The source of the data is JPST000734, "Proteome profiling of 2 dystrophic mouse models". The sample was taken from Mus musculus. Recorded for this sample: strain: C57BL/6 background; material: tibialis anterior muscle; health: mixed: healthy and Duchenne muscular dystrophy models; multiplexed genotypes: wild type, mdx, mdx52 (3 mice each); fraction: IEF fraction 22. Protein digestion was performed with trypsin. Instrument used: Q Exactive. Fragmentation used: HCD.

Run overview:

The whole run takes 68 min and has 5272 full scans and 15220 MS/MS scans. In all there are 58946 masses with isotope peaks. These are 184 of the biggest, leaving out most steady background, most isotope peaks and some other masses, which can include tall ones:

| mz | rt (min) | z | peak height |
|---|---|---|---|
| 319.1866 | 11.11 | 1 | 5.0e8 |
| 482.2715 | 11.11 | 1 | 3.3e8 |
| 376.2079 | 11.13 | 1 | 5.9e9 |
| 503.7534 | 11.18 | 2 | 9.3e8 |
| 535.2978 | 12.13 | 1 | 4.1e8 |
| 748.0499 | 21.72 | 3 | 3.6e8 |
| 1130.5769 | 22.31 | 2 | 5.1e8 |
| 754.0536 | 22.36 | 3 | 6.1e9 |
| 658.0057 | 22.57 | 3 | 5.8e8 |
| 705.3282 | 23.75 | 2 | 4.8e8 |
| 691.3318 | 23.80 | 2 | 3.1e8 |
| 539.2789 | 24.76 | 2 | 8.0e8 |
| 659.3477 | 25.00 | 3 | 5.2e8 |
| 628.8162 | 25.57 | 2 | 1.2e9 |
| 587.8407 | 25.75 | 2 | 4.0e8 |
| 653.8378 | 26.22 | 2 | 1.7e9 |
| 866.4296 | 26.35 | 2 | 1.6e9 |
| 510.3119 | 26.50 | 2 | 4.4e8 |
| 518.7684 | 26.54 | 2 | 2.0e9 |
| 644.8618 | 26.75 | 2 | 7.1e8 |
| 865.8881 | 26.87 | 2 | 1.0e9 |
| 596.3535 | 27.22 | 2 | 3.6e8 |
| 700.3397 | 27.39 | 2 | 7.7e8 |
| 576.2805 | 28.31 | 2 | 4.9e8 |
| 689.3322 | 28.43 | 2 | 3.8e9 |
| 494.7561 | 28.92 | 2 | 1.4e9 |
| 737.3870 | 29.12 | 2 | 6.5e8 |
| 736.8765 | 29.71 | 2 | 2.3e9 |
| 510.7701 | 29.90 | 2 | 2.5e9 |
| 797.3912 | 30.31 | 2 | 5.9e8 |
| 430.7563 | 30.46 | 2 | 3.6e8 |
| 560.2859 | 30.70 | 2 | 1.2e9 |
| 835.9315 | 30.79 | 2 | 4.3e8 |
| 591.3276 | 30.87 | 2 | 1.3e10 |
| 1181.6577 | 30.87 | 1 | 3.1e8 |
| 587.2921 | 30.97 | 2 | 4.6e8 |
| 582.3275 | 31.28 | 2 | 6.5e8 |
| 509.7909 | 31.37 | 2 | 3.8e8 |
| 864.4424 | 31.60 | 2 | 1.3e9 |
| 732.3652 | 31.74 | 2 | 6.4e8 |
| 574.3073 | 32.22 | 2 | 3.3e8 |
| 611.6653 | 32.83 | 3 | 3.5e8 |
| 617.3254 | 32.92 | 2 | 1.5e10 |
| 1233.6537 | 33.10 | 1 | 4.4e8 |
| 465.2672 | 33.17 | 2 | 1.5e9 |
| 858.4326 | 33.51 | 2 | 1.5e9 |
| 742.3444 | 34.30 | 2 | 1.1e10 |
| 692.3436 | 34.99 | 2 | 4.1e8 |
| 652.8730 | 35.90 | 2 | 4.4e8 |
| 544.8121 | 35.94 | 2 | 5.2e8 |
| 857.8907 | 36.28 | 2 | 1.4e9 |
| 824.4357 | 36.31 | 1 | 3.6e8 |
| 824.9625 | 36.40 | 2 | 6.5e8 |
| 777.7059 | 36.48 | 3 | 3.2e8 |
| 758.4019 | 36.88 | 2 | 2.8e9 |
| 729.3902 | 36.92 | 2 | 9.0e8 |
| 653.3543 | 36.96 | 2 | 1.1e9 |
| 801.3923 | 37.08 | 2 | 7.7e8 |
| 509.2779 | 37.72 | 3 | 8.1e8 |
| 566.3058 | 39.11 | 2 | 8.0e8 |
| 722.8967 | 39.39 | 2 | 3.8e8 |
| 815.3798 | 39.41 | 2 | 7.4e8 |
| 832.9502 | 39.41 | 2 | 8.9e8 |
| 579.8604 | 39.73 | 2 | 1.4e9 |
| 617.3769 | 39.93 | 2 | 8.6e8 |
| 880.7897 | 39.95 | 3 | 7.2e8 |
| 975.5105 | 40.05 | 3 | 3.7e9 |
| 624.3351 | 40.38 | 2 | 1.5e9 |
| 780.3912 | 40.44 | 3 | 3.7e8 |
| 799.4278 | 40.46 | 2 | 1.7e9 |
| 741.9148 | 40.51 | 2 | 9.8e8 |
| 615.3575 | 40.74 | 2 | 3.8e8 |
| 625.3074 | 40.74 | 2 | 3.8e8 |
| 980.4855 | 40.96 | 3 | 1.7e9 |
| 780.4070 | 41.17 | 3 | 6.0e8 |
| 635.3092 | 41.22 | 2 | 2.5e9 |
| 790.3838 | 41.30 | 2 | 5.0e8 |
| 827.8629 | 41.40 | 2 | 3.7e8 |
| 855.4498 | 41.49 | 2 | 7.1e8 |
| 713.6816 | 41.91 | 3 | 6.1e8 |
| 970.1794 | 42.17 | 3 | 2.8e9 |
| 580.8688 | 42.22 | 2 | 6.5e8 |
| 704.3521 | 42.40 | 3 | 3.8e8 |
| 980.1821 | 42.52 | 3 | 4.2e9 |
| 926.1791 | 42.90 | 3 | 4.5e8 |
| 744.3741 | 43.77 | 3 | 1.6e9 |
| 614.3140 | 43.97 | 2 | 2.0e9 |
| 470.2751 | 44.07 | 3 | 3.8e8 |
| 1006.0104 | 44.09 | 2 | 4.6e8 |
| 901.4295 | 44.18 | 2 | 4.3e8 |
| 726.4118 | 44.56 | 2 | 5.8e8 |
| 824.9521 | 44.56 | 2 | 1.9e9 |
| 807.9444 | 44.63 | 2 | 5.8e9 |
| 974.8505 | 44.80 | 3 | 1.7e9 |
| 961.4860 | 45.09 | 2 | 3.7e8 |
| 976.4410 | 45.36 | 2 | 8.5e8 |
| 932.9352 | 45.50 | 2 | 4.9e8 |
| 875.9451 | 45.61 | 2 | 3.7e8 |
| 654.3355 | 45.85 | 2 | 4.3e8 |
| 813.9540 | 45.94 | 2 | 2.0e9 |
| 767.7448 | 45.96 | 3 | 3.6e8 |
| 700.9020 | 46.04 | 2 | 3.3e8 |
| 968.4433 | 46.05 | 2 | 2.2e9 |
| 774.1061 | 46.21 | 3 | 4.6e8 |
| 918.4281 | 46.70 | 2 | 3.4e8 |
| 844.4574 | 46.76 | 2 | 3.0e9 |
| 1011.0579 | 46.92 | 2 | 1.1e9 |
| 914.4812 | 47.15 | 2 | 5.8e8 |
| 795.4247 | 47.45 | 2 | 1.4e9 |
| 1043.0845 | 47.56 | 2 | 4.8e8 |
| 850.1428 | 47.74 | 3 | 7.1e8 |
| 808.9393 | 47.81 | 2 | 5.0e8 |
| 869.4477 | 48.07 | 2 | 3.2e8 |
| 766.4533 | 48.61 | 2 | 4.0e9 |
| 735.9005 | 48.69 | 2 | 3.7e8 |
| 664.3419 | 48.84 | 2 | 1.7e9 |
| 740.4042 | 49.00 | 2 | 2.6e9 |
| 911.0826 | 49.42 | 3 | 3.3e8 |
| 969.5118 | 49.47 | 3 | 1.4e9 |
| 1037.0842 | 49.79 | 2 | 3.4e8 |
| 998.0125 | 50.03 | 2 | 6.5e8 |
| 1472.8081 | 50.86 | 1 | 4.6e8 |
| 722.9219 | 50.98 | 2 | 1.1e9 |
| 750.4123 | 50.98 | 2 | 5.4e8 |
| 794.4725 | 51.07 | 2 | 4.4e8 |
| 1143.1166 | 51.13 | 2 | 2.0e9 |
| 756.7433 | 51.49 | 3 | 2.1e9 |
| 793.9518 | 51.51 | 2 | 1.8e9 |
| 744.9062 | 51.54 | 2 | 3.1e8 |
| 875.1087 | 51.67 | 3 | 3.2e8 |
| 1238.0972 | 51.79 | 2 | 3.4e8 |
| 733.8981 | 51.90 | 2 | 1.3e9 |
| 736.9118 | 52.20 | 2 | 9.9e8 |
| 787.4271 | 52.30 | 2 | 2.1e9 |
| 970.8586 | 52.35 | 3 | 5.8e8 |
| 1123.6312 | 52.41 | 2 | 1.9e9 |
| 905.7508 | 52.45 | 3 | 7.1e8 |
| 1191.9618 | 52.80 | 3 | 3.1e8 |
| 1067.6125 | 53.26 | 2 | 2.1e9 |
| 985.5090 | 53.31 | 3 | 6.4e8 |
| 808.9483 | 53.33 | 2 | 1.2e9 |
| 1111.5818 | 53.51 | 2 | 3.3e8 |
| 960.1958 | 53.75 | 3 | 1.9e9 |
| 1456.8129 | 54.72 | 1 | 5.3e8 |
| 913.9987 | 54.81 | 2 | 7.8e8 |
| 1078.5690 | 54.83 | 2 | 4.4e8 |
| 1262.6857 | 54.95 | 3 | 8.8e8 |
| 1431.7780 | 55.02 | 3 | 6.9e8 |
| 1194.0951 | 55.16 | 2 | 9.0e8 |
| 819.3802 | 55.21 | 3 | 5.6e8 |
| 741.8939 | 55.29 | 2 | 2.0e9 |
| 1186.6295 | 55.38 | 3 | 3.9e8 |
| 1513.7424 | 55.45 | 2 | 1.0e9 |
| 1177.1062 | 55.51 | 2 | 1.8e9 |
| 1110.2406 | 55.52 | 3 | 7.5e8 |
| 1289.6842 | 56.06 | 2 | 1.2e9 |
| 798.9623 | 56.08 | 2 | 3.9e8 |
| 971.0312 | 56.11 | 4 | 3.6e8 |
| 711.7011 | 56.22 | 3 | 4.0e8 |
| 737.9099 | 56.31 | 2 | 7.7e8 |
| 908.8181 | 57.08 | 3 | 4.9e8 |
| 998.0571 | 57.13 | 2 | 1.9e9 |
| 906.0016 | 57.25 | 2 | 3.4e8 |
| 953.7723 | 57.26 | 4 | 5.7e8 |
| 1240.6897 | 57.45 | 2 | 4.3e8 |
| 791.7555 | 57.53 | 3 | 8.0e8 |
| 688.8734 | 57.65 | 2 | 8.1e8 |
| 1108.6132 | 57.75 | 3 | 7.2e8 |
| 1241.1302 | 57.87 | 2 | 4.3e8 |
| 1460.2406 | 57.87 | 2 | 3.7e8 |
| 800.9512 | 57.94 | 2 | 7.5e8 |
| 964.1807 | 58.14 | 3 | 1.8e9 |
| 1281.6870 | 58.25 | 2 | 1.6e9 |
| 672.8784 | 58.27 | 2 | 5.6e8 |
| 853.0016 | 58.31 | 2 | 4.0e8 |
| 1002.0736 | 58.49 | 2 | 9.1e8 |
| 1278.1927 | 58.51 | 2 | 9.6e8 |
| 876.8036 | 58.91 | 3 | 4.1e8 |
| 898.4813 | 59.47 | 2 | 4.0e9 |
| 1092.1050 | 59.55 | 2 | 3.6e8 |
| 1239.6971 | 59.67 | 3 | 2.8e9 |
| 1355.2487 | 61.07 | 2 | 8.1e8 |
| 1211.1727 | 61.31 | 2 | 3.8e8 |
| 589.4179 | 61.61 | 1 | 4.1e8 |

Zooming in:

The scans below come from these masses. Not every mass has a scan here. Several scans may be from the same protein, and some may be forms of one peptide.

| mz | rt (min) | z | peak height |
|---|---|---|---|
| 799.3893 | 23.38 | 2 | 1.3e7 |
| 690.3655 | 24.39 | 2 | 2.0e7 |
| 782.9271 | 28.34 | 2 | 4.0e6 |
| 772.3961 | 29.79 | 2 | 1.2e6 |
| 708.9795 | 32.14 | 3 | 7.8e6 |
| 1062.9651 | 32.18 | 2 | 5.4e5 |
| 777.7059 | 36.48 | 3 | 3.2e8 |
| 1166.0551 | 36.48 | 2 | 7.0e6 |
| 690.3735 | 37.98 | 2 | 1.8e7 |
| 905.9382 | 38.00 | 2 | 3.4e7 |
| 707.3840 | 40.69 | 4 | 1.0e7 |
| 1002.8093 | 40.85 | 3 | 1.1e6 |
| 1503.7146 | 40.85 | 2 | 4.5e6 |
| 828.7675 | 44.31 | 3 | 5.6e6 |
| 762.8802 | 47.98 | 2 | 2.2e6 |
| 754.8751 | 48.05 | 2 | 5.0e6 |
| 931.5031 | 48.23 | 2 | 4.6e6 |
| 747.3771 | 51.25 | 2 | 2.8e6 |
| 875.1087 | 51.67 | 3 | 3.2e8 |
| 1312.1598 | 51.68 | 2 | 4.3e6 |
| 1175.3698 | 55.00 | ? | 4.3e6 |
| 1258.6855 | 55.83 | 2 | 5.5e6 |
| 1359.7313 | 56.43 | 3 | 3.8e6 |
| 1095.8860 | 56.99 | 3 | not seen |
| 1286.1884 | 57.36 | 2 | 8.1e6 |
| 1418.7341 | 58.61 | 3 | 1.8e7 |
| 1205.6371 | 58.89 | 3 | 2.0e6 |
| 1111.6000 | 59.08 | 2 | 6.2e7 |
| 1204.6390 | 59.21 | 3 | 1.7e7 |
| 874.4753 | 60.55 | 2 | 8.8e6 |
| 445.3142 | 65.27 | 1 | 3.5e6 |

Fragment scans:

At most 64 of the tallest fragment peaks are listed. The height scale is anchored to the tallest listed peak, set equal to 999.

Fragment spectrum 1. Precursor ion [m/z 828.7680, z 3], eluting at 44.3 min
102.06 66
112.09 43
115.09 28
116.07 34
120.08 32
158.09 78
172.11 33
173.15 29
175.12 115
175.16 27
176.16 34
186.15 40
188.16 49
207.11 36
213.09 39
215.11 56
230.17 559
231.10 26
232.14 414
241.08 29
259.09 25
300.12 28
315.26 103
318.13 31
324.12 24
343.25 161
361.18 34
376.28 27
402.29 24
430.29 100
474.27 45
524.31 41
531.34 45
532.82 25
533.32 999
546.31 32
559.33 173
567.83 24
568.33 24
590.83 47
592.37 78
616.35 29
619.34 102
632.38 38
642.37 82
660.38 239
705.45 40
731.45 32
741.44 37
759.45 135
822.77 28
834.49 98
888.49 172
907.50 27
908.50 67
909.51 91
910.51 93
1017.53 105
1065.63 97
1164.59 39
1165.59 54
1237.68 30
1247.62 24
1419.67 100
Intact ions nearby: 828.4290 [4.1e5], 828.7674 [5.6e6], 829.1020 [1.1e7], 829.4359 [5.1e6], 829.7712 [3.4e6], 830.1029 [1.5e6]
Interpretation: (tmt)-LSETVEETEGN(deam)SFK(tmt)LEGR (confidence 99%)
Protein: Titin (Ttn, A2ASS6)
Fragment assignments: 102.06 is imm E; 112.09 is imm R-NH3; 120.08 is imm F; 158.09 is y1-NH3; 175.12 is y1; 213.09 is internal-ET-H2O; 215.11 is y2-NH3; 230.17 is tag ion; 231.10 is internal-ET; 232.14 is y2; 241.08 is internal-EE-H2O; 259.09 is internal-EE; 300.12 is internal-SET-H2O; 315.26 is a1; 318.13 is internal-SET; 343.25 is b1; 361.18 is y3; 402.29 is a2; 430.29 is b2; 474.27 is y4; 524.31 is y7-H2O++; 531.34 is a3; 533.32 is y7++; 559.33 is b3; 590.83 is y8++; 592.37 is internal-SFK(tmt); 619.34 is y9++; 632.38 is a4; 642.37 is b4-H2O; 660.38 is b4; 705.45 is internal-SFK(tmt)L; 731.45 is a5; 741.44 is b5-H2O; 759.45 is b5; 822.77 is precursor-H2O+++; 888.49 is b6; 1017.53 is b7; 1065.63 is y7; 1237.68 is y9; 1247.62 is b9; 1419.67 is b11

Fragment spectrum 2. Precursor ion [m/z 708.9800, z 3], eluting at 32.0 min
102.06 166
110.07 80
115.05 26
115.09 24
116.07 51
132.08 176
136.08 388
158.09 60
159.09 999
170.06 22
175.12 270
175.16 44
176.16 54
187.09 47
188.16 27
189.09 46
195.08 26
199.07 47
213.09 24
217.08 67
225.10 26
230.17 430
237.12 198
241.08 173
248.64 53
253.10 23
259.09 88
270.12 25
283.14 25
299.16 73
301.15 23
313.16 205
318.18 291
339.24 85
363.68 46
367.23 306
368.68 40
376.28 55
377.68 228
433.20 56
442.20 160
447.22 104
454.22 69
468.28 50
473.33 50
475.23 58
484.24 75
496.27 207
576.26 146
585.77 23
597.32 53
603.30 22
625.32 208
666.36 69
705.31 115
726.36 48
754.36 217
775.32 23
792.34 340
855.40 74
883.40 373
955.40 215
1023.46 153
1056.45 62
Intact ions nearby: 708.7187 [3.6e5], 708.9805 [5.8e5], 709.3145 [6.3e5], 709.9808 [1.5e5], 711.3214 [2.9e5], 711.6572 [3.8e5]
Interpretation: (tmt)-HEEEEWTYSEEEE(me)R (confidence 90%)
Protein: Titin (Ttn, A2ASS6)
Fragment assignments: 102.06 is imm E; 110.07 is imm H; 136.08 is imm Y; 158.09 is y1-NH3; 159.09 is imm W; 175.12 is y1; 189.09 is internal-SE-CO; 199.07 is internal-SE-H2O; 217.08 is internal-SE; 230.17 is tag ion; 241.08 is internal-EE-H2O; 248.64 is b2++; 259.09 is internal-EE; 301.15 is y2-NH3; 313.16 is b3++; 318.18 is y2; 339.24 is a1; 367.23 is b1; 368.68 is b4-H2O++; 377.68 is b4++; 433.20 is b5-H2O++; 442.20 is b5++; 447.22 is y3; 468.28 is a2; 496.27 is b2; 576.26 is y4; 585.77 is b7++; 597.32 is a3; 625.32 is b3; 705.31 is y5; 726.36 is a4; 754.36 is b4; 792.34 is y6; 855.40 is a5; 883.40 is b5; 955.40 is y7; 1056.45 is y8

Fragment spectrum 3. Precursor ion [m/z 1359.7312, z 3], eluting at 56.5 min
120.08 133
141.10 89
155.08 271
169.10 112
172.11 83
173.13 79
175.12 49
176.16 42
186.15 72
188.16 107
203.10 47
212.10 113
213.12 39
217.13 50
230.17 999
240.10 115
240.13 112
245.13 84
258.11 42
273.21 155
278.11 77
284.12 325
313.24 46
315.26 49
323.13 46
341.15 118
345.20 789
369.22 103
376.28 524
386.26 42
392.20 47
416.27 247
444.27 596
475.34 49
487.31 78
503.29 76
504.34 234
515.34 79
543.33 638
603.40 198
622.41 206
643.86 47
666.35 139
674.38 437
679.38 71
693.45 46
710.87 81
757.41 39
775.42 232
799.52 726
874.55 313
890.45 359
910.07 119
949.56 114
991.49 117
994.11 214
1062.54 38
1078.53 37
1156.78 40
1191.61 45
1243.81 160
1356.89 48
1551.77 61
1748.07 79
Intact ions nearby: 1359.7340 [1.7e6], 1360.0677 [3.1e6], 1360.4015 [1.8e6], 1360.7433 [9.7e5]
Interpretation: (tmt)-DVVMTDTSITEEQ(deam)AGPGEPAAPFFISK(tmt)PVVQK(tmt) (confidence 50%) / (tmt)-DVVMTDTSITEEQAGPGEPAAPFFISK(tmt)PVVQK(tmt) selected as M+1 (confidence 40%)
Deamidation and a 13C precursor both add about 1 Da.
Protein: Titin (Ttn, A2ASS6)
Fragment assignments under the best match: 120.08 is imm F; 141.10 is internal-PA-CO; 155.08 is internal-GP; 169.10 is internal-PA; 212.10 is internal-GPG; 217.13 is internal-PF-CO; 230.17 is tag ion; 240.13 is internal-PAA; 245.13 is internal-PF; 258.11 is internal-Q(deam)AG; 284.12 is internal-PGE; 341.15 is internal-GPGE; 345.20 is b1; 376.28 is y1; 392.20 is internal-PFF; 416.27 is a2; 444.27 is b2; 487.31 is y2-NH3; 504.34 is y2; 515.34 is a3; 543.33 is b3; 603.40 is y3; 622.41 is y7++; 674.38 is b4; 757.41 is b5-H2O; 775.42 is b5; 799.52 is y5; 874.55 is y11++; 890.45 is b6; 910.07 is y12++; 949.56 is internal-PFFISK(tmt); 991.49 is b7; 994.11 is y14++; 1078.53 is b8; 1156.78 is y6; 1191.61 is b9; 1243.81 is y7; 1356.89 is y8

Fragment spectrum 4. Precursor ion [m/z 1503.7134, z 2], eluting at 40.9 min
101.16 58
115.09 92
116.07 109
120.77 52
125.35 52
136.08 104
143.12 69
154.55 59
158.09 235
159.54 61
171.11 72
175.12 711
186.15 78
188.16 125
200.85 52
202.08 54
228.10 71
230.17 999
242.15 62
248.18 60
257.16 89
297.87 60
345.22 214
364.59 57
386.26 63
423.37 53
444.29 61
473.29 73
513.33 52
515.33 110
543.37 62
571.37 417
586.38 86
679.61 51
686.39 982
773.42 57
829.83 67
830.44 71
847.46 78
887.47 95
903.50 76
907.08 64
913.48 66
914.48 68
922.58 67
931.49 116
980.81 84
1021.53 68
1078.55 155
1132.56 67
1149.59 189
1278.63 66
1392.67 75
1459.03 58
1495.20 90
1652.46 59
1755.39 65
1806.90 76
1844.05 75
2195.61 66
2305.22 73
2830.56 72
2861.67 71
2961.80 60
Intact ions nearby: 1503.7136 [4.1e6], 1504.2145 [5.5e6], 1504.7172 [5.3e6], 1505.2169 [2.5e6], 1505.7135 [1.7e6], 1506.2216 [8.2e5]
Interpretation: (tmt)-LK(succ)DSGTYTC(cam)TASNEAGSSSSSAAVAVR (confidence 90%)
Protein: Titin (Ttn, A2ASS6)
Fragment assignments: 136.08 is imm Y; 143.12 is internal-AV-CO; 158.09 is y1-NH3; 171.11 is internal-AV; 175.12 is y1; 202.08 is internal-SN; 230.17 is tag ion; 242.15 is internal-AAV; 257.16 is y2-NH3; 345.22 is y3; 444.29 is y4; 515.33 is y5; 543.37 is a2; 571.37 is b2; 686.39 is b3; 773.42 is b4; 830.44 is b5; 847.46 is y9; 903.50 is a6; 913.48 is b6-H2O; 914.48 is b6-H2O iso1; 931.49 is b6; 1021.53 is y11; 1078.55 is y12; 1132.56 is y13-NH3; 1149.59 is y13; 1278.63 is y14; 1392.67 is y15; 1495.20 is precursor-NH3++

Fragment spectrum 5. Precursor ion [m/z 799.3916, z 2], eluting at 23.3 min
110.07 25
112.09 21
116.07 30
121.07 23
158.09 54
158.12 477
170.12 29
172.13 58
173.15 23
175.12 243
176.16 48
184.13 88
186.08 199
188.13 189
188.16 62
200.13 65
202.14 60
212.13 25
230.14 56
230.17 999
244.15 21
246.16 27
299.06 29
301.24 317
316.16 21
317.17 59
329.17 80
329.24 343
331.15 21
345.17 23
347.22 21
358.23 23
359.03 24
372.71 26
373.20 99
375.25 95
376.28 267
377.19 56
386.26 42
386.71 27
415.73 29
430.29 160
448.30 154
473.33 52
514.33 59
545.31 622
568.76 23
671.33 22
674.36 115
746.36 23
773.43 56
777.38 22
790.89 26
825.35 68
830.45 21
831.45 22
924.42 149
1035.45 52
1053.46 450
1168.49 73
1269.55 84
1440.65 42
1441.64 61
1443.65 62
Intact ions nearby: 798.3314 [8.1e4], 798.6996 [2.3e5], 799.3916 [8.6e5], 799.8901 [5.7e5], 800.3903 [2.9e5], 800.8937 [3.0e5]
Interpretation: (tmt)-VTN(deam)EVGSSTC(cam)SAR (confidence 99%)
Protein: Titin (Ttn, A2ASS6)
Fragment assignments: 112.09 is imm R-NH3; 158.09 is y1-NH3; 175.12 is y1; 230.17 is tag ion; 246.16 is y2; 301.24 is a1; 316.16 is y3-NH3; 329.24 is b1; 430.29 is b2; 545.31 is b3; 674.36 is b4; 773.43 is b5; 825.35 is y8; 830.45 is b6; 831.45 is b6 iso1; 924.42 is y9; 1035.45 is y10-H2O; 1053.46 is y10; 1168.49 is y11

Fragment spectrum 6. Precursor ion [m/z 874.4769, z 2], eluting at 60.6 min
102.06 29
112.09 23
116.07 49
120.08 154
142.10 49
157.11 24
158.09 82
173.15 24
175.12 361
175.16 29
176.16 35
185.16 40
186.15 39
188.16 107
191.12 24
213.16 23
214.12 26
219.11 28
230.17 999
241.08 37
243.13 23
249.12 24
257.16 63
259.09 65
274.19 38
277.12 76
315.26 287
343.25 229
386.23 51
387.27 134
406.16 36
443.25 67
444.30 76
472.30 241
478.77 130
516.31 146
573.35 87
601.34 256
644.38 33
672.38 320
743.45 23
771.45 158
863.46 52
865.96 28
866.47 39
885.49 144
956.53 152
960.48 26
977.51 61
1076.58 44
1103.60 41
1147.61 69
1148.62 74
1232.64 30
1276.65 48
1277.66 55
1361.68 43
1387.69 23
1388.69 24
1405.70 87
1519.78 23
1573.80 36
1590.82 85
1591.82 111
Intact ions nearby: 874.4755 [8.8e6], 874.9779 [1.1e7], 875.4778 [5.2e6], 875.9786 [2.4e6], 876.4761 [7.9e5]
Interpretation: (tmt)-IEEAVNAFEELVR (confidence 99%)
Protein: Aspartyl/asparaginyl beta-hydroxylase (Asph, Q8BSY0)
Fragment assignments: 102.06 is imm E; 112.09 is imm R-NH3; 120.08 is imm F; 157.11 is y1-H2O; 158.09 is y1-NH3; 175.12 is y1; 185.16 is internal-LV-CO; 191.12 is internal-AF-CO; 213.16 is internal-LV; 214.12 is internal-VN; 219.11 is internal-AF; 230.17 is tag ion; 241.08 is internal-EE-H2O; 243.13 is internal-EL; 249.12 is internal-FE-CO; 257.16 is y2-NH3; 259.09 is internal-EE; 274.19 is y2; 277.12 is internal-FE; 315.26 is a1; 343.25 is b1; 387.27 is y3; 406.16 is internal-FEE; 444.30 is a2; 472.30 is b2; 516.31 is y4; 573.35 is a3; 601.34 is b3; 644.38 is a4; 672.38 is b4; 743.45 is a5; 771.45 is b5; 863.46 is y7; 865.96 is precursor-NH3++; 866.47 is precursor-NH3++ iso1; 885.49 is b6; 956.53 is b7; 960.48 is y8-NH3; 977.51 is y8; 1076.58 is y9; 1103.60 is b8; 1147.61 is y10; 1148.62 is y10 iso1; 1232.64 is b9; 1276.65 is y11; 1277.66 is y11 iso1; 1361.68 is b10; 1387.69 is y12-H2O; 1388.69 is y12-H2O iso1; 1405.70 is y12

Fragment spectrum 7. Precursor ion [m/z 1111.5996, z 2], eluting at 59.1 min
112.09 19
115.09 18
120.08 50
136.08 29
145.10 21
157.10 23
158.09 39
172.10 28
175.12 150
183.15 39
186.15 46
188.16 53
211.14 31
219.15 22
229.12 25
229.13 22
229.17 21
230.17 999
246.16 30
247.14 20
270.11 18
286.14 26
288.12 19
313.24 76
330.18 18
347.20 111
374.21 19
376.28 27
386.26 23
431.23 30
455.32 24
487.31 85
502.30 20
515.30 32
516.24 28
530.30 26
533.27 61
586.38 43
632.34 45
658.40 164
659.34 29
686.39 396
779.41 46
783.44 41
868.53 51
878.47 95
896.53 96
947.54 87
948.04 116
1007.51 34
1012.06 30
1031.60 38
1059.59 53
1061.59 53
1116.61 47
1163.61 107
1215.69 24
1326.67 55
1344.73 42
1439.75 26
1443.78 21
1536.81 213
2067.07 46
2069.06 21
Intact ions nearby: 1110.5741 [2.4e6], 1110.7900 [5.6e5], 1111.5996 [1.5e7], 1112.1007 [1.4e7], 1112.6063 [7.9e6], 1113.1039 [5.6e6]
Interpretation: (tmt)-VEK(succ)PLYGVEVFVGETAR (confidence 90%)
Protein: Titin (Ttn, A2ASS6)
Fragment assignments: 112.09 is imm R-NH3; 120.08 is imm F; 136.08 is imm Y; 157.10 is internal-GV; 158.09 is y1-NH3; 175.12 is y1; 183.15 is internal-PL-CO; 211.14 is internal-PL; 219.15 is internal-VF-CO; 229.12 is internal-VE; 229.13 is y2-NH3; 230.17 is tag ion; 246.16 is y2; 247.14 is internal-VF; 270.11 is internal-GET-H2O; 286.14 is internal-GVE; 288.12 is internal-GET; 330.18 is y3-NH3; 347.20 is y3; 374.21 is internal-PLY; 431.23 is y8-NH3++; 516.24 is y5-NH3; 530.30 is internal-PLYGV; 533.27 is y5; 632.34 is y6; 658.40 is a3; 659.34 is internal-PLYGVE; 686.39 is b3; 779.41 is y7; 783.44 is b4; 868.53 is a5; 878.47 is y8; 896.53 is b5; 1007.51 is y9; 1031.60 is a6; 1059.59 is b6; 1116.61 is b7; 1163.61 is y11; 1215.69 is b8; 1326.67 is y12; 1344.73 is b9; 1439.75 is y13; 1443.78 is b10; 1536.81 is y14

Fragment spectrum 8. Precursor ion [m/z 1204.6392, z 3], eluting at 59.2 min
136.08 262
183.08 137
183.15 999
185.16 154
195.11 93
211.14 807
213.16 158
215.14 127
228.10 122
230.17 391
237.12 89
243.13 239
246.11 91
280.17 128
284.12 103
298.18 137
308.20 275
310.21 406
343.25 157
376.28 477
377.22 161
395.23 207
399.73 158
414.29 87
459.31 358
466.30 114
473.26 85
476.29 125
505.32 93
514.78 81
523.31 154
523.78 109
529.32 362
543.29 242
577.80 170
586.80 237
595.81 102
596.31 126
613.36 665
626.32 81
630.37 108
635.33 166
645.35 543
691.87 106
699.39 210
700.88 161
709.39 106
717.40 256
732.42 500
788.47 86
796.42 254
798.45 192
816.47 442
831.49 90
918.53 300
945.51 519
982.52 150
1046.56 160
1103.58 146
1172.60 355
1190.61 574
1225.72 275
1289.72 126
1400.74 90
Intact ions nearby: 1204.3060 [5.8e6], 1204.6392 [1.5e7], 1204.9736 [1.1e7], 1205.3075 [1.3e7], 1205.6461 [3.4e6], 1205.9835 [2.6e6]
Interpretation: (tmt)-LADTSVETGSPIVLEATYSGTPPISVSWM(ox)K(tmt) selected as M+1 (confidence 98%)
Protein: Titin (Ttn, A2ASS6)
Fragment assignments: 136.08 is imm Y; 228.10 is internal-TGS-H2O; 230.17 is tag ion; 246.11 is internal-TGS; 280.17 is internal-SPI-H2O; 298.18 is internal-SPI; 308.20 is internal-PPI; 310.21 is internal-PIV; 343.25 is b1; 376.28 is y1; 395.23 is internal-PPIS; 414.29 is b2; 459.31 is y2-CH4SO; 523.31 is y2; 529.32 is b3; 613.36 is y9-CH4SO++; 630.37 is b4; 645.35 is y9++; 699.39 is b5-H2O; 709.39 is y3; 717.40 is b5; 732.42 is y4-CH4SO; 788.47 is a6; 796.42 is y4; 798.45 is b6-H2O; 816.47 is b6; 831.49 is y5-CH4SO; 918.53 is y6-CH4SO; 945.51 is b7; 982.52 is y6; 1046.56 is b8; 1103.58 is b9; 1172.60 is b10-H2O; 1190.61 is b10; 1225.72 is y9-CH4SO; 1289.72 is y9; 1400.74 is b12

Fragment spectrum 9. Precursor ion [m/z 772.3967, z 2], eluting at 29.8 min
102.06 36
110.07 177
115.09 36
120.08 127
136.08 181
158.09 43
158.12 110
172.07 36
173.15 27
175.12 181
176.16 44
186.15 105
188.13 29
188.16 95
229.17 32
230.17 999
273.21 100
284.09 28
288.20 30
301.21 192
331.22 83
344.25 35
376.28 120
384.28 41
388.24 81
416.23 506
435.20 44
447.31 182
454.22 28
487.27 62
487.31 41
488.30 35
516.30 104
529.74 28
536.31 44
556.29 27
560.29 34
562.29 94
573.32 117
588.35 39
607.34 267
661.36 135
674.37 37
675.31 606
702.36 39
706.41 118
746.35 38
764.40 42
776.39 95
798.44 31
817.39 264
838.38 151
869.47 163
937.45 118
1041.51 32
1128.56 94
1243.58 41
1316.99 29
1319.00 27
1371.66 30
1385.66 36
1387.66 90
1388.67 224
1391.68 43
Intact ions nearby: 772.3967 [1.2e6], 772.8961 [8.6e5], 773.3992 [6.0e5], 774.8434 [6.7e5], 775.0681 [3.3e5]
Interpretation: (tmt)-ADSGDYVC(cam)K(tmt)A (confidence 99%)
Protein: Titin (Ttn, A2ASS6)
Fragment assignments: 136.08 is imm Y; 230.17 is tag ion; 273.21 is a1; 301.21 is b1; 388.24 is a2; 416.23 is b2; 447.31 is y2; 560.29 is b4; 607.34 is y3; 675.31 is b5; 706.41 is y4; 838.38 is b6; 869.47 is y5; 937.45 is b7; 1128.56 is y8; 1243.58 is y9

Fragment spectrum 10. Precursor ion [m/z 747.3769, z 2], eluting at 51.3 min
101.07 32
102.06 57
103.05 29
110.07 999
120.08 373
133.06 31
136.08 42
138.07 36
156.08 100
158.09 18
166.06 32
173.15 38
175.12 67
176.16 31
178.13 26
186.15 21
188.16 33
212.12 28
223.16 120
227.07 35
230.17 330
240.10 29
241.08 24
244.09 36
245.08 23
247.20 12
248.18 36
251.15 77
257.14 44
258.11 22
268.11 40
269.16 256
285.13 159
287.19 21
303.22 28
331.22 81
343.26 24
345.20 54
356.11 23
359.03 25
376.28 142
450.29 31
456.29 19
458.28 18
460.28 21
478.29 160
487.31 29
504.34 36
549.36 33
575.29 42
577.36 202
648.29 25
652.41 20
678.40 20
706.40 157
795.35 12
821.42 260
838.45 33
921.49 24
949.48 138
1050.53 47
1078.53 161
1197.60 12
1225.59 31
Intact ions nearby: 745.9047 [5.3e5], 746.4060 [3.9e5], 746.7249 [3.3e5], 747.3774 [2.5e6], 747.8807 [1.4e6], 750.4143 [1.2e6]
Interpretation: (tmt)-TFVEDQEFHI (confidence 99%)
Protein: Titin (Ttn, A2ASS6)
Fragment assignments: 101.07 is imm Q; 102.06 is imm E; 110.07 is imm H; 120.08 is imm F; 227.07 is internal-ED-H2O; 230.17 is tag ion; 240.10 is internal-QE-H2O; 244.09 is internal-DQ; 245.08 is internal-ED; 251.15 is y2-H2O; 257.14 is internal-FH-CO; 258.11 is internal-QE; 269.16 is y2; 285.13 is internal-FH; 303.22 is a1; 331.22 is b1; 450.29 is a2; 460.28 is b2-H2O; 478.29 is b2; 549.36 is a3; 577.36 is b3; 678.40 is a4; 706.40 is b4; 821.42 is b5; 921.49 is a6; 949.48 is b6; 1050.53 is a7; 1078.53 is b7; 1197.60 is a8; 1225.59 is b8

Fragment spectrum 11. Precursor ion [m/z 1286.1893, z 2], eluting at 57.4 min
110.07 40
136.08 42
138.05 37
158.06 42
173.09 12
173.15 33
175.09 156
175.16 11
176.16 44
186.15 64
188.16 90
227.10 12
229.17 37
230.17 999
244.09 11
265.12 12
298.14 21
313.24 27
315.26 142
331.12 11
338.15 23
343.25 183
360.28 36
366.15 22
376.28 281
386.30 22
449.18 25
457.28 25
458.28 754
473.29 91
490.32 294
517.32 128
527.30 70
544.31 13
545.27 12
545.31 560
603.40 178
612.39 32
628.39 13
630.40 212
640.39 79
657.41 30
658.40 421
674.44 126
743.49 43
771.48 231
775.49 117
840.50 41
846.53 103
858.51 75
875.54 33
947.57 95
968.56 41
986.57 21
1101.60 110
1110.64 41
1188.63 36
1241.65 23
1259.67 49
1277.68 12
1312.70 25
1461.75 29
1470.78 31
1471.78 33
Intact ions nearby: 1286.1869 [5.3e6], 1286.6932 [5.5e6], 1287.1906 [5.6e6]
Interpretation: (tmt)-IDSIISQDSAW(ox)YTATAINK(tmt) (confidence 90%)
Protein: Titin (Ttn, A2ASS6)
Fragment assignments: 136.08 is imm Y; 173.09 is internal-TA; 230.17 is tag ion; 244.09 is internal-QD; 265.12 is internal-YT; 315.26 is a1; 331.12 is internal-SQD; 338.15 is internal-W(ox)Y-CO; 343.25 is b1; 366.15 is internal-W(ox)Y; 376.28 is y1; 458.28 is b2; 473.29 is y2-NH3; 490.32 is y2; 517.32 is a3; 527.30 is b3-H2O; 545.31 is b3; 603.40 is y3; 630.40 is a4; 640.39 is b4-H2O; 657.41 is y4-NH3; 658.40 is b4; 674.44 is y4; 743.49 is a5; 771.48 is b5; 775.49 is y5; 840.50 is b6-H2O; 846.53 is y6; 858.51 is b6; 947.57 is y7; 968.56 is b7-H2O; 986.57 is b7; 1101.60 is b8; 1110.64 is y8; 1188.63 is b9; 1241.65 is b10-H2O; 1259.67 is b10; 1277.68 is precursor-NH3++; 1312.70 is y9; 1461.75 is b11; 1470.78 is y11; 1471.78 is y11 iso1

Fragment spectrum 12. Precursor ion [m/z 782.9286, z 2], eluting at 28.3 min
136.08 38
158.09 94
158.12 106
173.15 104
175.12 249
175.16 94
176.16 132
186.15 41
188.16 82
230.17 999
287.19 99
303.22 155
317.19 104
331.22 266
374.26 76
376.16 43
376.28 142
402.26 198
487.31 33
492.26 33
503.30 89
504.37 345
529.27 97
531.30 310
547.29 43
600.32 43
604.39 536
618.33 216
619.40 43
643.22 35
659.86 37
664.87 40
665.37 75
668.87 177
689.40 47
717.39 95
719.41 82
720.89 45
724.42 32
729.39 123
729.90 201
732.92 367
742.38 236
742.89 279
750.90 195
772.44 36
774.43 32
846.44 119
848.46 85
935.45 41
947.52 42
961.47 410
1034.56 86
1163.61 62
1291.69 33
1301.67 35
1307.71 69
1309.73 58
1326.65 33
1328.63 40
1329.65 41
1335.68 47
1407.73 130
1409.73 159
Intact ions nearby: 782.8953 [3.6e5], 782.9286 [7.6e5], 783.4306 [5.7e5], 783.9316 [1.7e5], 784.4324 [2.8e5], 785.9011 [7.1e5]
Interpretation: (tmt)-TAESVEDK(succ)K(tmt) (confidence 90%)
Protein: a variant or close relative of Titin (Ttn, A2ASS6)
Fragment assignments: 230.17 is tag ion; 303.22 is a1; 331.22 is b1; 374.26 is a2; 376.28 is y1; 402.26 is b2; 503.30 is a3; 531.30 is b3; 600.32 is b4-H2O; 604.39 is y2; 618.33 is b4; 689.40 is a5; 717.39 is b5; 719.41 is y3; 846.44 is b6; 848.46 is y4; 947.52 is y5; 961.47 is b7; 1034.56 is y6

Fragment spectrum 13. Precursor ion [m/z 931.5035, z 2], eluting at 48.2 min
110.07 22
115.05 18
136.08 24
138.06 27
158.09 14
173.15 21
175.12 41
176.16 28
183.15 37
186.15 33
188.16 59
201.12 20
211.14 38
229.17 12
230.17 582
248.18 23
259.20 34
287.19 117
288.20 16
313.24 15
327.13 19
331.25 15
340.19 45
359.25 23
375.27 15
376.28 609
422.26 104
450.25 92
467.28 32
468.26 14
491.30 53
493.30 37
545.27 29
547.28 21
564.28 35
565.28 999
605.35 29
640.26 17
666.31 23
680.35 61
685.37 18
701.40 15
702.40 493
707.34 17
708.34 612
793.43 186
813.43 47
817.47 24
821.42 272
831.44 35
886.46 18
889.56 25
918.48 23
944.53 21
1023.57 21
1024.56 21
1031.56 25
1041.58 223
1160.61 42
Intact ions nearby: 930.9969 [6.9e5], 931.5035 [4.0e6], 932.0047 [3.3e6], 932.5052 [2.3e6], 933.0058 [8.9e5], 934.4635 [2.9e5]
Interpretation: (tmt)-GYDE(me)IPLEPNDK(tmt) (confidence 90%)
Protein: Titin (Ttn, A2ASS6)
Fragment assignments: 136.08 is imm Y; 183.15 is internal-IP-CO; 211.14 is internal-IP; 230.17 is tag ion; 259.20 is a1; 287.19 is b1; 327.13 is internal-PND; 340.19 is internal-PLE; 359.25 is y1-NH3; 376.28 is y1; 422.26 is a2; 450.25 is b2; 491.30 is y2; 565.28 is b3; 605.35 is y3; 666.31 is internal-PLEPND; 680.35 is a4; 685.37 is y4-NH3; 702.40 is y4; 708.34 is b4; 793.43 is a5; 813.43 is y5-H2O; 821.42 is b5; 831.44 is y5; 918.48 is b6; 944.53 is y6; 1023.57 is y7-H2O; 1024.56 is y7-NH3; 1031.56 is b7; 1041.58 is y7; 1160.61 is b8

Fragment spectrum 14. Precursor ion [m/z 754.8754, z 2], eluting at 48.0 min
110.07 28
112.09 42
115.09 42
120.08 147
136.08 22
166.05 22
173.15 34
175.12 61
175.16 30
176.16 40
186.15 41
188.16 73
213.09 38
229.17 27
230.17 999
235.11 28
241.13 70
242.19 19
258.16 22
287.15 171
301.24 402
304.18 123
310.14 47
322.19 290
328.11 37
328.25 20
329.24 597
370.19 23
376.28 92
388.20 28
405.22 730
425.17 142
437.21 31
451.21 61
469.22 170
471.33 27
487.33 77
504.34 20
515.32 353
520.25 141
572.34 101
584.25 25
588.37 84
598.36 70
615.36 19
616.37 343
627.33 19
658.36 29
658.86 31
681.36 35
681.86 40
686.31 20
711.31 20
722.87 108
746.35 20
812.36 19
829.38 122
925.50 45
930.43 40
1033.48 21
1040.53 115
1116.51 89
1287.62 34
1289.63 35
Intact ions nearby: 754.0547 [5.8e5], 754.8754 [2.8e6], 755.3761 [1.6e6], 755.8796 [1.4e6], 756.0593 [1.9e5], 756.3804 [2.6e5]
Interpretation: (tmt)-VWTPPDDFRM(ox) (confidence 98%)
Protein: Large ribosomal subunit protein uL13m (Mrpl13, Q9D1P0)
Fragment assignments: 112.09 is imm R-NH3; 120.08 is imm F; 166.05 is y1; 230.17 is tag ion; 258.16 is y2-CH4SO; 301.24 is a1; 310.14 is internal-PPD; 328.11 is internal-PDD; 329.24 is b1; 405.22 is y3-CH4SO; 425.17 is internal-PPDD; 451.21 is y3-H2O; 469.22 is y3; 487.33 is a2; 515.32 is b2; 520.25 is y4-CH4SO; 584.25 is y4; 588.37 is a3; 598.36 is b3-H2O; 616.37 is b3; 722.87 is precursor-CH4SO++; 829.38 is y7-CH4SO; 925.50 is b6; 930.43 is y8-CH4SO; 1040.53 is b7; 1116.51 is y9-CH4SO

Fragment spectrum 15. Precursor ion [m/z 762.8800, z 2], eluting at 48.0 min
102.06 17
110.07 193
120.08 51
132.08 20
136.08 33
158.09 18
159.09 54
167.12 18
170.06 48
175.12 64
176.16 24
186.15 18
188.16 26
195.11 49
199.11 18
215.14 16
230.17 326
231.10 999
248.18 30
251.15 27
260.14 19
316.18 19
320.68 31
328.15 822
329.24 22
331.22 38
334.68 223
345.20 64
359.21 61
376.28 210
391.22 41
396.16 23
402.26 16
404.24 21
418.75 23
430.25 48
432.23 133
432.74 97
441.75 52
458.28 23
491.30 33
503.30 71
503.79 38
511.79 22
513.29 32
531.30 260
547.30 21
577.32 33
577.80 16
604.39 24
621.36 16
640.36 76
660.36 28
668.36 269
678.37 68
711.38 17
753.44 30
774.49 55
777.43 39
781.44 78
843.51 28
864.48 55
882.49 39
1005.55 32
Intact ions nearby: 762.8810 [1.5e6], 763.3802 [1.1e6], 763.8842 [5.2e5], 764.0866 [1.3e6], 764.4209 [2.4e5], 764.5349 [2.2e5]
Interpretation: (tmt)-DSVHLTWEPPD (confidence 99%)
Protein: Titin (Ttn, A2ASS6)
Fragment assignments: 102.06 is imm E; 110.07 is imm H; 159.09 is imm W; 167.12 is internal-PP-CO; 195.11 is internal-PP; 215.14 is internal-LT; 230.17 is tag ion; 231.10 is y2; 251.15 is internal-HL; 328.15 is y3; 345.20 is b1; 391.22 is b5++; 404.24 is a2; 432.23 is b2; 432.74 is b6-H2O++; 441.75 is b6++; 503.30 is a3; 513.29 is b3-H2O; 531.30 is b3; 640.36 is a4; 668.36 is b4; 753.44 is a5; 781.44 is b5; 864.48 is b6-H2O; 882.49 is b6

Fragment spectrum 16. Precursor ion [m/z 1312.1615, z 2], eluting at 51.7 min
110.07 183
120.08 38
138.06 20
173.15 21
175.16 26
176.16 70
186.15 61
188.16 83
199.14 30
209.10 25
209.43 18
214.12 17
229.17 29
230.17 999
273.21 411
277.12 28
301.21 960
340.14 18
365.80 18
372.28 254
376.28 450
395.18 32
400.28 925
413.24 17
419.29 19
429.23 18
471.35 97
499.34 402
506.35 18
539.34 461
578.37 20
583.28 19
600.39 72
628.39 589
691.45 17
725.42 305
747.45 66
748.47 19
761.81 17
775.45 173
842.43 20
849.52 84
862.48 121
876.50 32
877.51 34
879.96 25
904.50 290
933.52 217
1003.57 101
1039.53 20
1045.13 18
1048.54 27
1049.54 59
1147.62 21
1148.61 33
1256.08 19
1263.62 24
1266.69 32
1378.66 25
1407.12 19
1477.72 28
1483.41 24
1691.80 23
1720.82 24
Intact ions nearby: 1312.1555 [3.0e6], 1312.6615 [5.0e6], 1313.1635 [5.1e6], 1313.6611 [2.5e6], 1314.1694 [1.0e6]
Interpretation: (tmt)-AVVEFEVNEDDVDAHWYK(tmt) (confidence 99%)
Protein: Titin (Ttn, A2ASS6)
Fragment assignments: 110.07 is imm H; 120.08 is imm F; 199.14 is internal-VV; 209.10 is internal-AH; 214.12 is internal-VN; 230.17 is tag ion; 273.21 is a1; 277.12 is internal-EF; 301.21 is b1; 372.28 is a2; 376.28 is y1; 395.18 is internal-AHW; 400.28 is b2; 471.35 is a3; 499.34 is b3; 539.34 is y2; 600.39 is a4; 628.39 is b4; 725.42 is y3; 775.45 is b5; 862.48 is y4; 876.50 is a6; 877.51 is a6 iso1; 904.50 is b6; 933.52 is y5; 1003.57 is b7; 1048.54 is y6; 1147.62 is y7

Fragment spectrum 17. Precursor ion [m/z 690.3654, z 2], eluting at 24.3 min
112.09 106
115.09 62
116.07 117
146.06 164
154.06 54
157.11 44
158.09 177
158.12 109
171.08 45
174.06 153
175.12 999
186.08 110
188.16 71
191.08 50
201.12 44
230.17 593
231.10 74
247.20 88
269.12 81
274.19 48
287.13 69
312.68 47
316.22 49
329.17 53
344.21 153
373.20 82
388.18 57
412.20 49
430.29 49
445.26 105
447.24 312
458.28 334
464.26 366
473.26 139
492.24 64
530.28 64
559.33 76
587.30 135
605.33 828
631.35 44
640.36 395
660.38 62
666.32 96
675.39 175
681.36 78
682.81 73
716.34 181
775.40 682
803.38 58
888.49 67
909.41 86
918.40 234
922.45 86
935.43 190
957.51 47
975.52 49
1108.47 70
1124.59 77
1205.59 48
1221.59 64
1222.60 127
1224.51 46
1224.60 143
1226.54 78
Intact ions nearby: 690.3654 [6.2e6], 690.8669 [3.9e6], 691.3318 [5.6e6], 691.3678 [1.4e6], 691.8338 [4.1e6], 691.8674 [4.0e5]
Interpretation: (tmt)-K(succ)TTDISTER (confidence 90%)
Protein: Titin (Ttn, A2ASS6)
Fragment assignments: 112.09 is imm R-NH3; 157.11 is y1-H2O; 158.09 is y1-NH3; 175.12 is y1; 201.12 is internal-IS; 230.17 is tag ion; 231.10 is internal-TE; 287.13 is y2-NH3; 388.18 is y3-NH3; 430.29 is a1; 458.28 is b1; 492.24 is y4; 530.28 is b7-NH3++; 559.33 is b2; 605.33 is y5; 660.38 is b3; 681.36 is precursor-H2O++; 775.40 is b4; 888.49 is b5; 922.45 is y8; 957.51 is b6-H2O; 975.52 is b6

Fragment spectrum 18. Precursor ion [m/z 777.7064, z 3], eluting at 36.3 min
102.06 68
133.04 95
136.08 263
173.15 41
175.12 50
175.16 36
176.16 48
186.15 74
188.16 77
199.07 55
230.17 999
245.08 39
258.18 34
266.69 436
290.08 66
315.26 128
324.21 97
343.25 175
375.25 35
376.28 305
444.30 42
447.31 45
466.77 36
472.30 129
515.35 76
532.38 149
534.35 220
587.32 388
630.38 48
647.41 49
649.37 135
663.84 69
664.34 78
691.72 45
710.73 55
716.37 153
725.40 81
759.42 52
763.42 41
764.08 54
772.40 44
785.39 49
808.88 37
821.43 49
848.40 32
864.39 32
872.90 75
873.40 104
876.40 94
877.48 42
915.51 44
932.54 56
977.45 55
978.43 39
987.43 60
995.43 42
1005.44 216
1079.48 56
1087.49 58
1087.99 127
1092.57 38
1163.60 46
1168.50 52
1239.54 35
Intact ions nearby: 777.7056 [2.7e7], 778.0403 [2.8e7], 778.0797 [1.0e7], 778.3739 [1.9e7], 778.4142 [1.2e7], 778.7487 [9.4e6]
Interpretation: (tmt)-LEDEC(cam)EYAC(cam)GVEDRK(tmt) (confidence 99%)
Protein: Titin (Ttn, A2ASS6)
Fragment assignments: 102.06 is imm E; 133.04 is imm C(cam); 136.08 is imm Y; 230.17 is tag ion; 245.08 is internal-ED; 258.18 is y2-NH3++; 266.69 is y2++; 290.08 is internal-EC(cam); 315.26 is a1; 324.21 is y3++; 343.25 is b1; 376.28 is y1; 444.30 is a2; 466.77 is y6++; 472.30 is b2; 515.35 is y2-NH3; 532.38 is y2; 587.32 is b3; 630.38 is y3-NH3; 647.41 is y3; 663.84 is y9++; 664.34 is y9++ iso1; 716.37 is b4; 759.42 is y4-NH3; 848.40 is a5; 864.39 is y12-NH3++; 872.90 is y12++; 873.40 is y12++ iso1; 876.40 is b5; 915.51 is y6-NH3; 932.54 is y6; 977.45 is a6; 987.43 is b6-H2O; 1005.44 is b6; 1092.57 is y7; 1163.60 is y8; 1168.50 is b7; 1239.54 is b8

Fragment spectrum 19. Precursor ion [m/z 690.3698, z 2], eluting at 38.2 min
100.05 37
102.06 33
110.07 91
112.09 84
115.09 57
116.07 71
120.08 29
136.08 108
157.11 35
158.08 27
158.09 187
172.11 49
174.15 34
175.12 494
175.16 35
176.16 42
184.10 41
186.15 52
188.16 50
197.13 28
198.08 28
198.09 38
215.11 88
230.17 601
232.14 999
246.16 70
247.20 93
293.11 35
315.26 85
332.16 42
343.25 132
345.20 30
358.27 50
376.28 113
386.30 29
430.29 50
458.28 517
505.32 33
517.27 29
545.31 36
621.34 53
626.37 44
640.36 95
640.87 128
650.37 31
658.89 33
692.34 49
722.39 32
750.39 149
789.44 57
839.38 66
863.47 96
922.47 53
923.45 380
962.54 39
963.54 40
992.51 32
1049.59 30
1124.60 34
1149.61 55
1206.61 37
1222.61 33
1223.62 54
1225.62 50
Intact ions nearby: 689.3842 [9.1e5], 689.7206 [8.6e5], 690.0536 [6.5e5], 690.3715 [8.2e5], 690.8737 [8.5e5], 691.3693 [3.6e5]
Interpretation: (tmt)-K(succ)YEIVADGR (confidence 90%)
Protein: Titin (Ttn, A2ASS6)
Fragment assignments: 102.06 is imm E; 112.09 is imm R-NH3; 136.08 is imm Y; 157.11 is y1-H2O; 158.09 is y1-NH3; 175.12 is y1; 215.11 is y2-NH3; 230.17 is tag ion; 232.14 is y2; 293.11 is internal-YE; 430.29 is a1; 458.28 is b1; 517.27 is y5; 621.34 is b2; 722.39 is a3; 750.39 is b3; 863.47 is b4; 922.47 is y8; 962.54 is b5; 963.54 is b5 iso1

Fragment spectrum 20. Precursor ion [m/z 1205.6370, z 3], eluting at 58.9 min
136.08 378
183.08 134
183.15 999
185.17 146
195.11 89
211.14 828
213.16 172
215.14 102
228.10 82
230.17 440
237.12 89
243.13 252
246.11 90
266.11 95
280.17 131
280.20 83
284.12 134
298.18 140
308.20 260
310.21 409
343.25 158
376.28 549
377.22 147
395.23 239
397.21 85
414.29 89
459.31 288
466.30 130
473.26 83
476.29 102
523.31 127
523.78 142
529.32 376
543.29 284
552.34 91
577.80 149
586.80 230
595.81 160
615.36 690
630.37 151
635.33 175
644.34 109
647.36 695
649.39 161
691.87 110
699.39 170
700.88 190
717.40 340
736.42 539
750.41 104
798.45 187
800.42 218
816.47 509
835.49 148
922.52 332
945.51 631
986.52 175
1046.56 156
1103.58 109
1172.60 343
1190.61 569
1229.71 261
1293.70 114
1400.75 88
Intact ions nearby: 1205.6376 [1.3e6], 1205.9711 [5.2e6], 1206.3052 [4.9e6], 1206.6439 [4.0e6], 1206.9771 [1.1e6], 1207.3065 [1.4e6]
Interpretation: (tmt)-LADTSVETGSPIVLEATYSGTPPISVSW(kyn)M(ox)K(tmt) (confidence 90%)
Protein: Titin (Ttn, A2ASS6)
Fragment assignments: 136.08 is imm Y; 228.10 is internal-TGS-H2O; 230.17 is tag ion; 246.11 is internal-TGS; 280.17 is internal-SPI-H2O; 298.18 is internal-SPI; 308.20 is internal-PPI; 310.21 is internal-PIV; 343.25 is b1; 376.28 is y1; 395.23 is internal-PPIS; 414.29 is b2; 459.31 is y2-CH4SO; 523.31 is y2; 529.32 is b3; 552.34 is internal-PIVLE; 615.36 is y9-CH4SO++; 630.37 is b4; 647.36 is y9++; 649.39 is y3-CH4SO; 699.39 is b5-H2O; 717.40 is b5; 736.42 is y4-CH4SO; 798.45 is b6-H2O; 800.42 is y4; 816.47 is b6; 835.49 is y5-CH4SO; 922.52 is y6-CH4SO; 945.51 is b7; 986.52 is y6; 1046.56 is b8; 1103.58 is b9; 1172.60 is b10-H2O; 1190.61 is b10; 1229.71 is y9-CH4SO; 1293.70 is y9; 1400.75 is b12

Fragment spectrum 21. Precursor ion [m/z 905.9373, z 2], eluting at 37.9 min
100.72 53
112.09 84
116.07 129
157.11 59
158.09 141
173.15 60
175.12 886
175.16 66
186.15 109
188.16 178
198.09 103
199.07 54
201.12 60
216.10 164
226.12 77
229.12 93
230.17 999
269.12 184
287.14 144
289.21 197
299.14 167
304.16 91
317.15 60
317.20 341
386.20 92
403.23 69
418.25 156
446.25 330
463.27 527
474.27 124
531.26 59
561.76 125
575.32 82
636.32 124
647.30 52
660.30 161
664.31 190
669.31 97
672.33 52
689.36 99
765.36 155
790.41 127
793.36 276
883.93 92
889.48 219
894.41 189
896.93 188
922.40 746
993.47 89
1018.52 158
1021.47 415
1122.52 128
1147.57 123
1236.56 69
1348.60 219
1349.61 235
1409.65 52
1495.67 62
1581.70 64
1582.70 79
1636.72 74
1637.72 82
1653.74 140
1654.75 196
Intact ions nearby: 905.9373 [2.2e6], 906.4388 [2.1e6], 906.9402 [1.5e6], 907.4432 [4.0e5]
Interpretation: (tmt)-SEW(diox)EEVTNTAVER (confidence 90%)
Protein: Titin (Ttn, A2ASS6)
Fragment assignments: 112.09 is imm R-NH3; 157.11 is y1-H2O; 158.09 is y1-NH3; 175.12 is y1; 198.09 is internal-TN-H2O; 201.12 is internal-VT; 216.10 is internal-TN; 229.12 is internal-EV; 230.17 is tag ion; 287.14 is y2-NH3; 289.21 is a1; 299.14 is internal-TNT-H2O; 304.16 is y2; 317.15 is internal-TNT; 317.20 is b1; 386.20 is y3-NH3; 403.23 is y3; 418.25 is a2; 446.25 is b2; 474.27 is y4; 575.32 is y5; 636.32 is a3; 664.31 is b3; 672.33 is y6-NH3; 689.36 is y6; 765.36 is a4; 790.41 is y7; 793.36 is b4; 889.48 is y8; 894.41 is a5; 896.93 is precursor-H2O++; 922.40 is b5; 993.47 is a6; 1018.52 is y9; 1021.47 is b6; 1122.52 is b7; 1147.57 is y10; 1236.56 is b8; 1348.60 is y11-NH3; 1349.61 is y11-NH3 iso1

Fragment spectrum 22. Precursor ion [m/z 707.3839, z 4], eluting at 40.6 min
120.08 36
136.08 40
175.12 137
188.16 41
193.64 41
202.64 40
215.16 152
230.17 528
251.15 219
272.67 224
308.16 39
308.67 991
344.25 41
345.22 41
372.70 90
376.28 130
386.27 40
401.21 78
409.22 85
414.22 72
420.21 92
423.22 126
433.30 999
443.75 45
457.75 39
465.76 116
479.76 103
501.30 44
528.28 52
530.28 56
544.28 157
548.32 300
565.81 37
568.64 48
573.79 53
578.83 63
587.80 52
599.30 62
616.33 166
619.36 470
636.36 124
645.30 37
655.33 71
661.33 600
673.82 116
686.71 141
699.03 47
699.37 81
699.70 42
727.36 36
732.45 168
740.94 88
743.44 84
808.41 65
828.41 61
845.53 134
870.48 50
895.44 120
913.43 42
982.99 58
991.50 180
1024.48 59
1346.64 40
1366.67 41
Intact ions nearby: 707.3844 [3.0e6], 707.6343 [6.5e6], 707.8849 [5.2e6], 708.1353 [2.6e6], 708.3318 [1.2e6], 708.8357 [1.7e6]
Interpretation: (tmt)-RDDQTLESGDK(tmt)YDIIADGK(tmt) (confidence 99%)
Protein: Titin (Ttn, A2ASS6)
Fragment assignments: 136.08 is imm Y; 193.64 is b1++; 230.17 is tag ion; 251.15 is b2++; 308.67 is b3++; 372.70 is b4++; 376.28 is y1; 386.27 is b1; 414.22 is b5-H2O++; 423.22 is b5++; 433.30 is y2; 479.76 is b6++; 501.30 is b2; 544.28 is b7++; 548.32 is y3; 568.64 is b11+++; 587.80 is b8++; 599.30 is b3-NH3; 616.33 is b3; 619.36 is y4; 636.36 is internal-DK(tmt)Y; 661.33 is b13+++; 673.82 is b10++; 699.03 is b14+++; 727.36 is b4-NH3; 732.45 is y5; 740.94 is y9++; 828.41 is b5-NH3; 845.53 is y6; 870.48 is y12++; 982.99 is b13-NH3++; 991.50 is b13++; 1346.64 is b10

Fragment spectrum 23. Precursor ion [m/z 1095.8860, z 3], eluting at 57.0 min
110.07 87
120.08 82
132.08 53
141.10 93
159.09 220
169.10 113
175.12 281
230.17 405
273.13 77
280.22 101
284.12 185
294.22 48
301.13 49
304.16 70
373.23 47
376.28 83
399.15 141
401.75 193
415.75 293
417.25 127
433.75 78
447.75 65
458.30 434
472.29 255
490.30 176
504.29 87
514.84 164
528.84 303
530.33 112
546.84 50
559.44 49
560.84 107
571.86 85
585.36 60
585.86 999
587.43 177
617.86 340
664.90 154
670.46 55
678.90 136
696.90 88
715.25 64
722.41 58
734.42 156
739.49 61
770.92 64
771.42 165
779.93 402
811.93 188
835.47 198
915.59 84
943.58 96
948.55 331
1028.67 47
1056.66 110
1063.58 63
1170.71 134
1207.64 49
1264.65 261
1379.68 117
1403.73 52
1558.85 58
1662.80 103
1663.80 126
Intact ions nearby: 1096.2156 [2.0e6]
Interpretation: (tmt)-K(tmt)M(ox)C(cam)LLNWSDPADDGGSDITGFIIER selected as M+1 (confidence 99%)
Protein: Titin (Ttn, A2ASS6)
Fragment assignments: 120.08 is imm F; 159.09 is imm W; 175.12 is y1; 230.17 is tag ion; 284.12 is internal-DPA; 294.22 is b1++; 304.16 is y2; 399.15 is internal-DPAD; 417.25 is y3; 447.75 is b3++; 504.29 is b4++; 530.33 is y4; 559.44 is a1; 560.84 is b5++; 587.43 is b1; 617.86 is b6++; 670.46 is b2-CH4SO; 734.42 is y6; 811.93 is b9++; 835.47 is y7; 943.58 is b4-CH4SO; 948.55 is y8; 1056.66 is b5-CH4SO; 1063.58 is y9; 1170.71 is b6-CH4SO; 1207.64 is y11; 1264.65 is y12; 1379.68 is y13; 1558.85 is b9-CH4SO; 1662.80 is y16; 1663.80 is y16 iso1

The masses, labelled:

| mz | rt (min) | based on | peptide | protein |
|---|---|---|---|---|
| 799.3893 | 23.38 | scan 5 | (tmt)-VTN(deam)EVGSSTC(cam)SAR | Ttn |
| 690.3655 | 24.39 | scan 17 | (tmt)-K(succ)TTDISTER | Ttn |
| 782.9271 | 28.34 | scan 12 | (tmt)-TAESVEDK(succ)K(tmt) | a variant or close relative of Ttn |
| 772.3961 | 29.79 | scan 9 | (tmt)-ADSGDYVC(cam)K(tmt)A | Ttn |
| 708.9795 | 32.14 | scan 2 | (tmt)-HEEEEWTYSEEEE(me)R | Ttn |
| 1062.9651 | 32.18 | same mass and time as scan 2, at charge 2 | (tmt)-HEEEEWTYSEEEE(me)R | Ttn |
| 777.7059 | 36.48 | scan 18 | (tmt)-LEDEC(cam)EYAC(cam)GVEDRK(tmt) | Ttn |
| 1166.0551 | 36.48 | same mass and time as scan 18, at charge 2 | (tmt)-LEDEC(cam)EYAC(cam)GVEDRK(tmt) | Ttn |
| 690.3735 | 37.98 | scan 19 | (tmt)-K(succ)YEIVADGR | Ttn |
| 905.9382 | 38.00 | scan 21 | (tmt)-SEW(diox)EEVTNTAVER | Ttn |
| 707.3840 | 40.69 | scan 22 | (tmt)-RDDQTLESGDK(tmt)YDIIADGK(tmt) | Ttn |
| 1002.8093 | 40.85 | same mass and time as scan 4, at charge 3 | (tmt)-LK(succ)DSGTYTC(cam)TASNEAGSSSSSAAVAVR | Ttn |
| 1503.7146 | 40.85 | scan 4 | (tmt)-LK(succ)DSGTYTC(cam)TASNEAGSSSSSAAVAVR | Ttn |
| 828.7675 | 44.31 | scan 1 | (tmt)-LSETVEETEGN(deam)SFK(tmt)LEGR | Ttn |
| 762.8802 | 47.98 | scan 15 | (tmt)-DSVHLTWEPPD | Ttn |
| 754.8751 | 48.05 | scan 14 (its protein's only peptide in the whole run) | (tmt)-VWTPPDDFRM(ox) | Mrpl13 (rests on one peptide) |
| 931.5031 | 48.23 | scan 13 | (tmt)-GYDE(me)IPLEPNDK(tmt) | Ttn |
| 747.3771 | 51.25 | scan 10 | (tmt)-TFVEDQEFHI | Ttn |
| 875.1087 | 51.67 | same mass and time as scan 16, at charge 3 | (tmt)-AVVEFEVNEDDVDAHWYK(tmt) | Ttn |
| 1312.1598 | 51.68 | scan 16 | (tmt)-AVVEFEVNEDDVDAHWYK(tmt) | Ttn |
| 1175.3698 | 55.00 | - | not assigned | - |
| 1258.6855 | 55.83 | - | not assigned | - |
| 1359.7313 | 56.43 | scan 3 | (tmt)-DVVMTDTSITEEQ(deam)AGPGEPAAPFFISK(tmt)PVVQK(tmt) (uncertain) | Ttn |
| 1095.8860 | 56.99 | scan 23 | (tmt)-K(tmt)M(ox)C(cam)LLNWSDPADDGGSDITGFIIER selected as M+1 | Ttn |
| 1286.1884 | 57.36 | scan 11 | (tmt)-IDSIISQDSAW(ox)YTATAINK(tmt) | Ttn |
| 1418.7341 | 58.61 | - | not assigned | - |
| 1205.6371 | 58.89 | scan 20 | (tmt)-LADTSVETGSPIVLEATYSGTPPISVSW(kyn)M(ox)K(tmt) | Ttn |
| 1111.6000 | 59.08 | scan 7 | (tmt)-VEK(succ)PLYGVEVFVGETAR | Ttn |
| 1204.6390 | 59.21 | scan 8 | (tmt)-LADTSVETGSPIVLEATYSGTPPISVSWM(ox)K(tmt) selected as M+1 | Ttn |
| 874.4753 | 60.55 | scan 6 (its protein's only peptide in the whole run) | (tmt)-IEEAVNAFEELVR | Asph (rests on one peptide) |
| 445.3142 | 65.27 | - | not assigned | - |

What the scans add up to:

- Scans 1, 2, 3, 4, 5, 7, 8, 9, 10, 11, 12, 13, 15, 16, 17, 18, 19, 20, 21, 22 and 23: 20 peptides of Titin (Ttn, A2ASS6) or of its close relatives.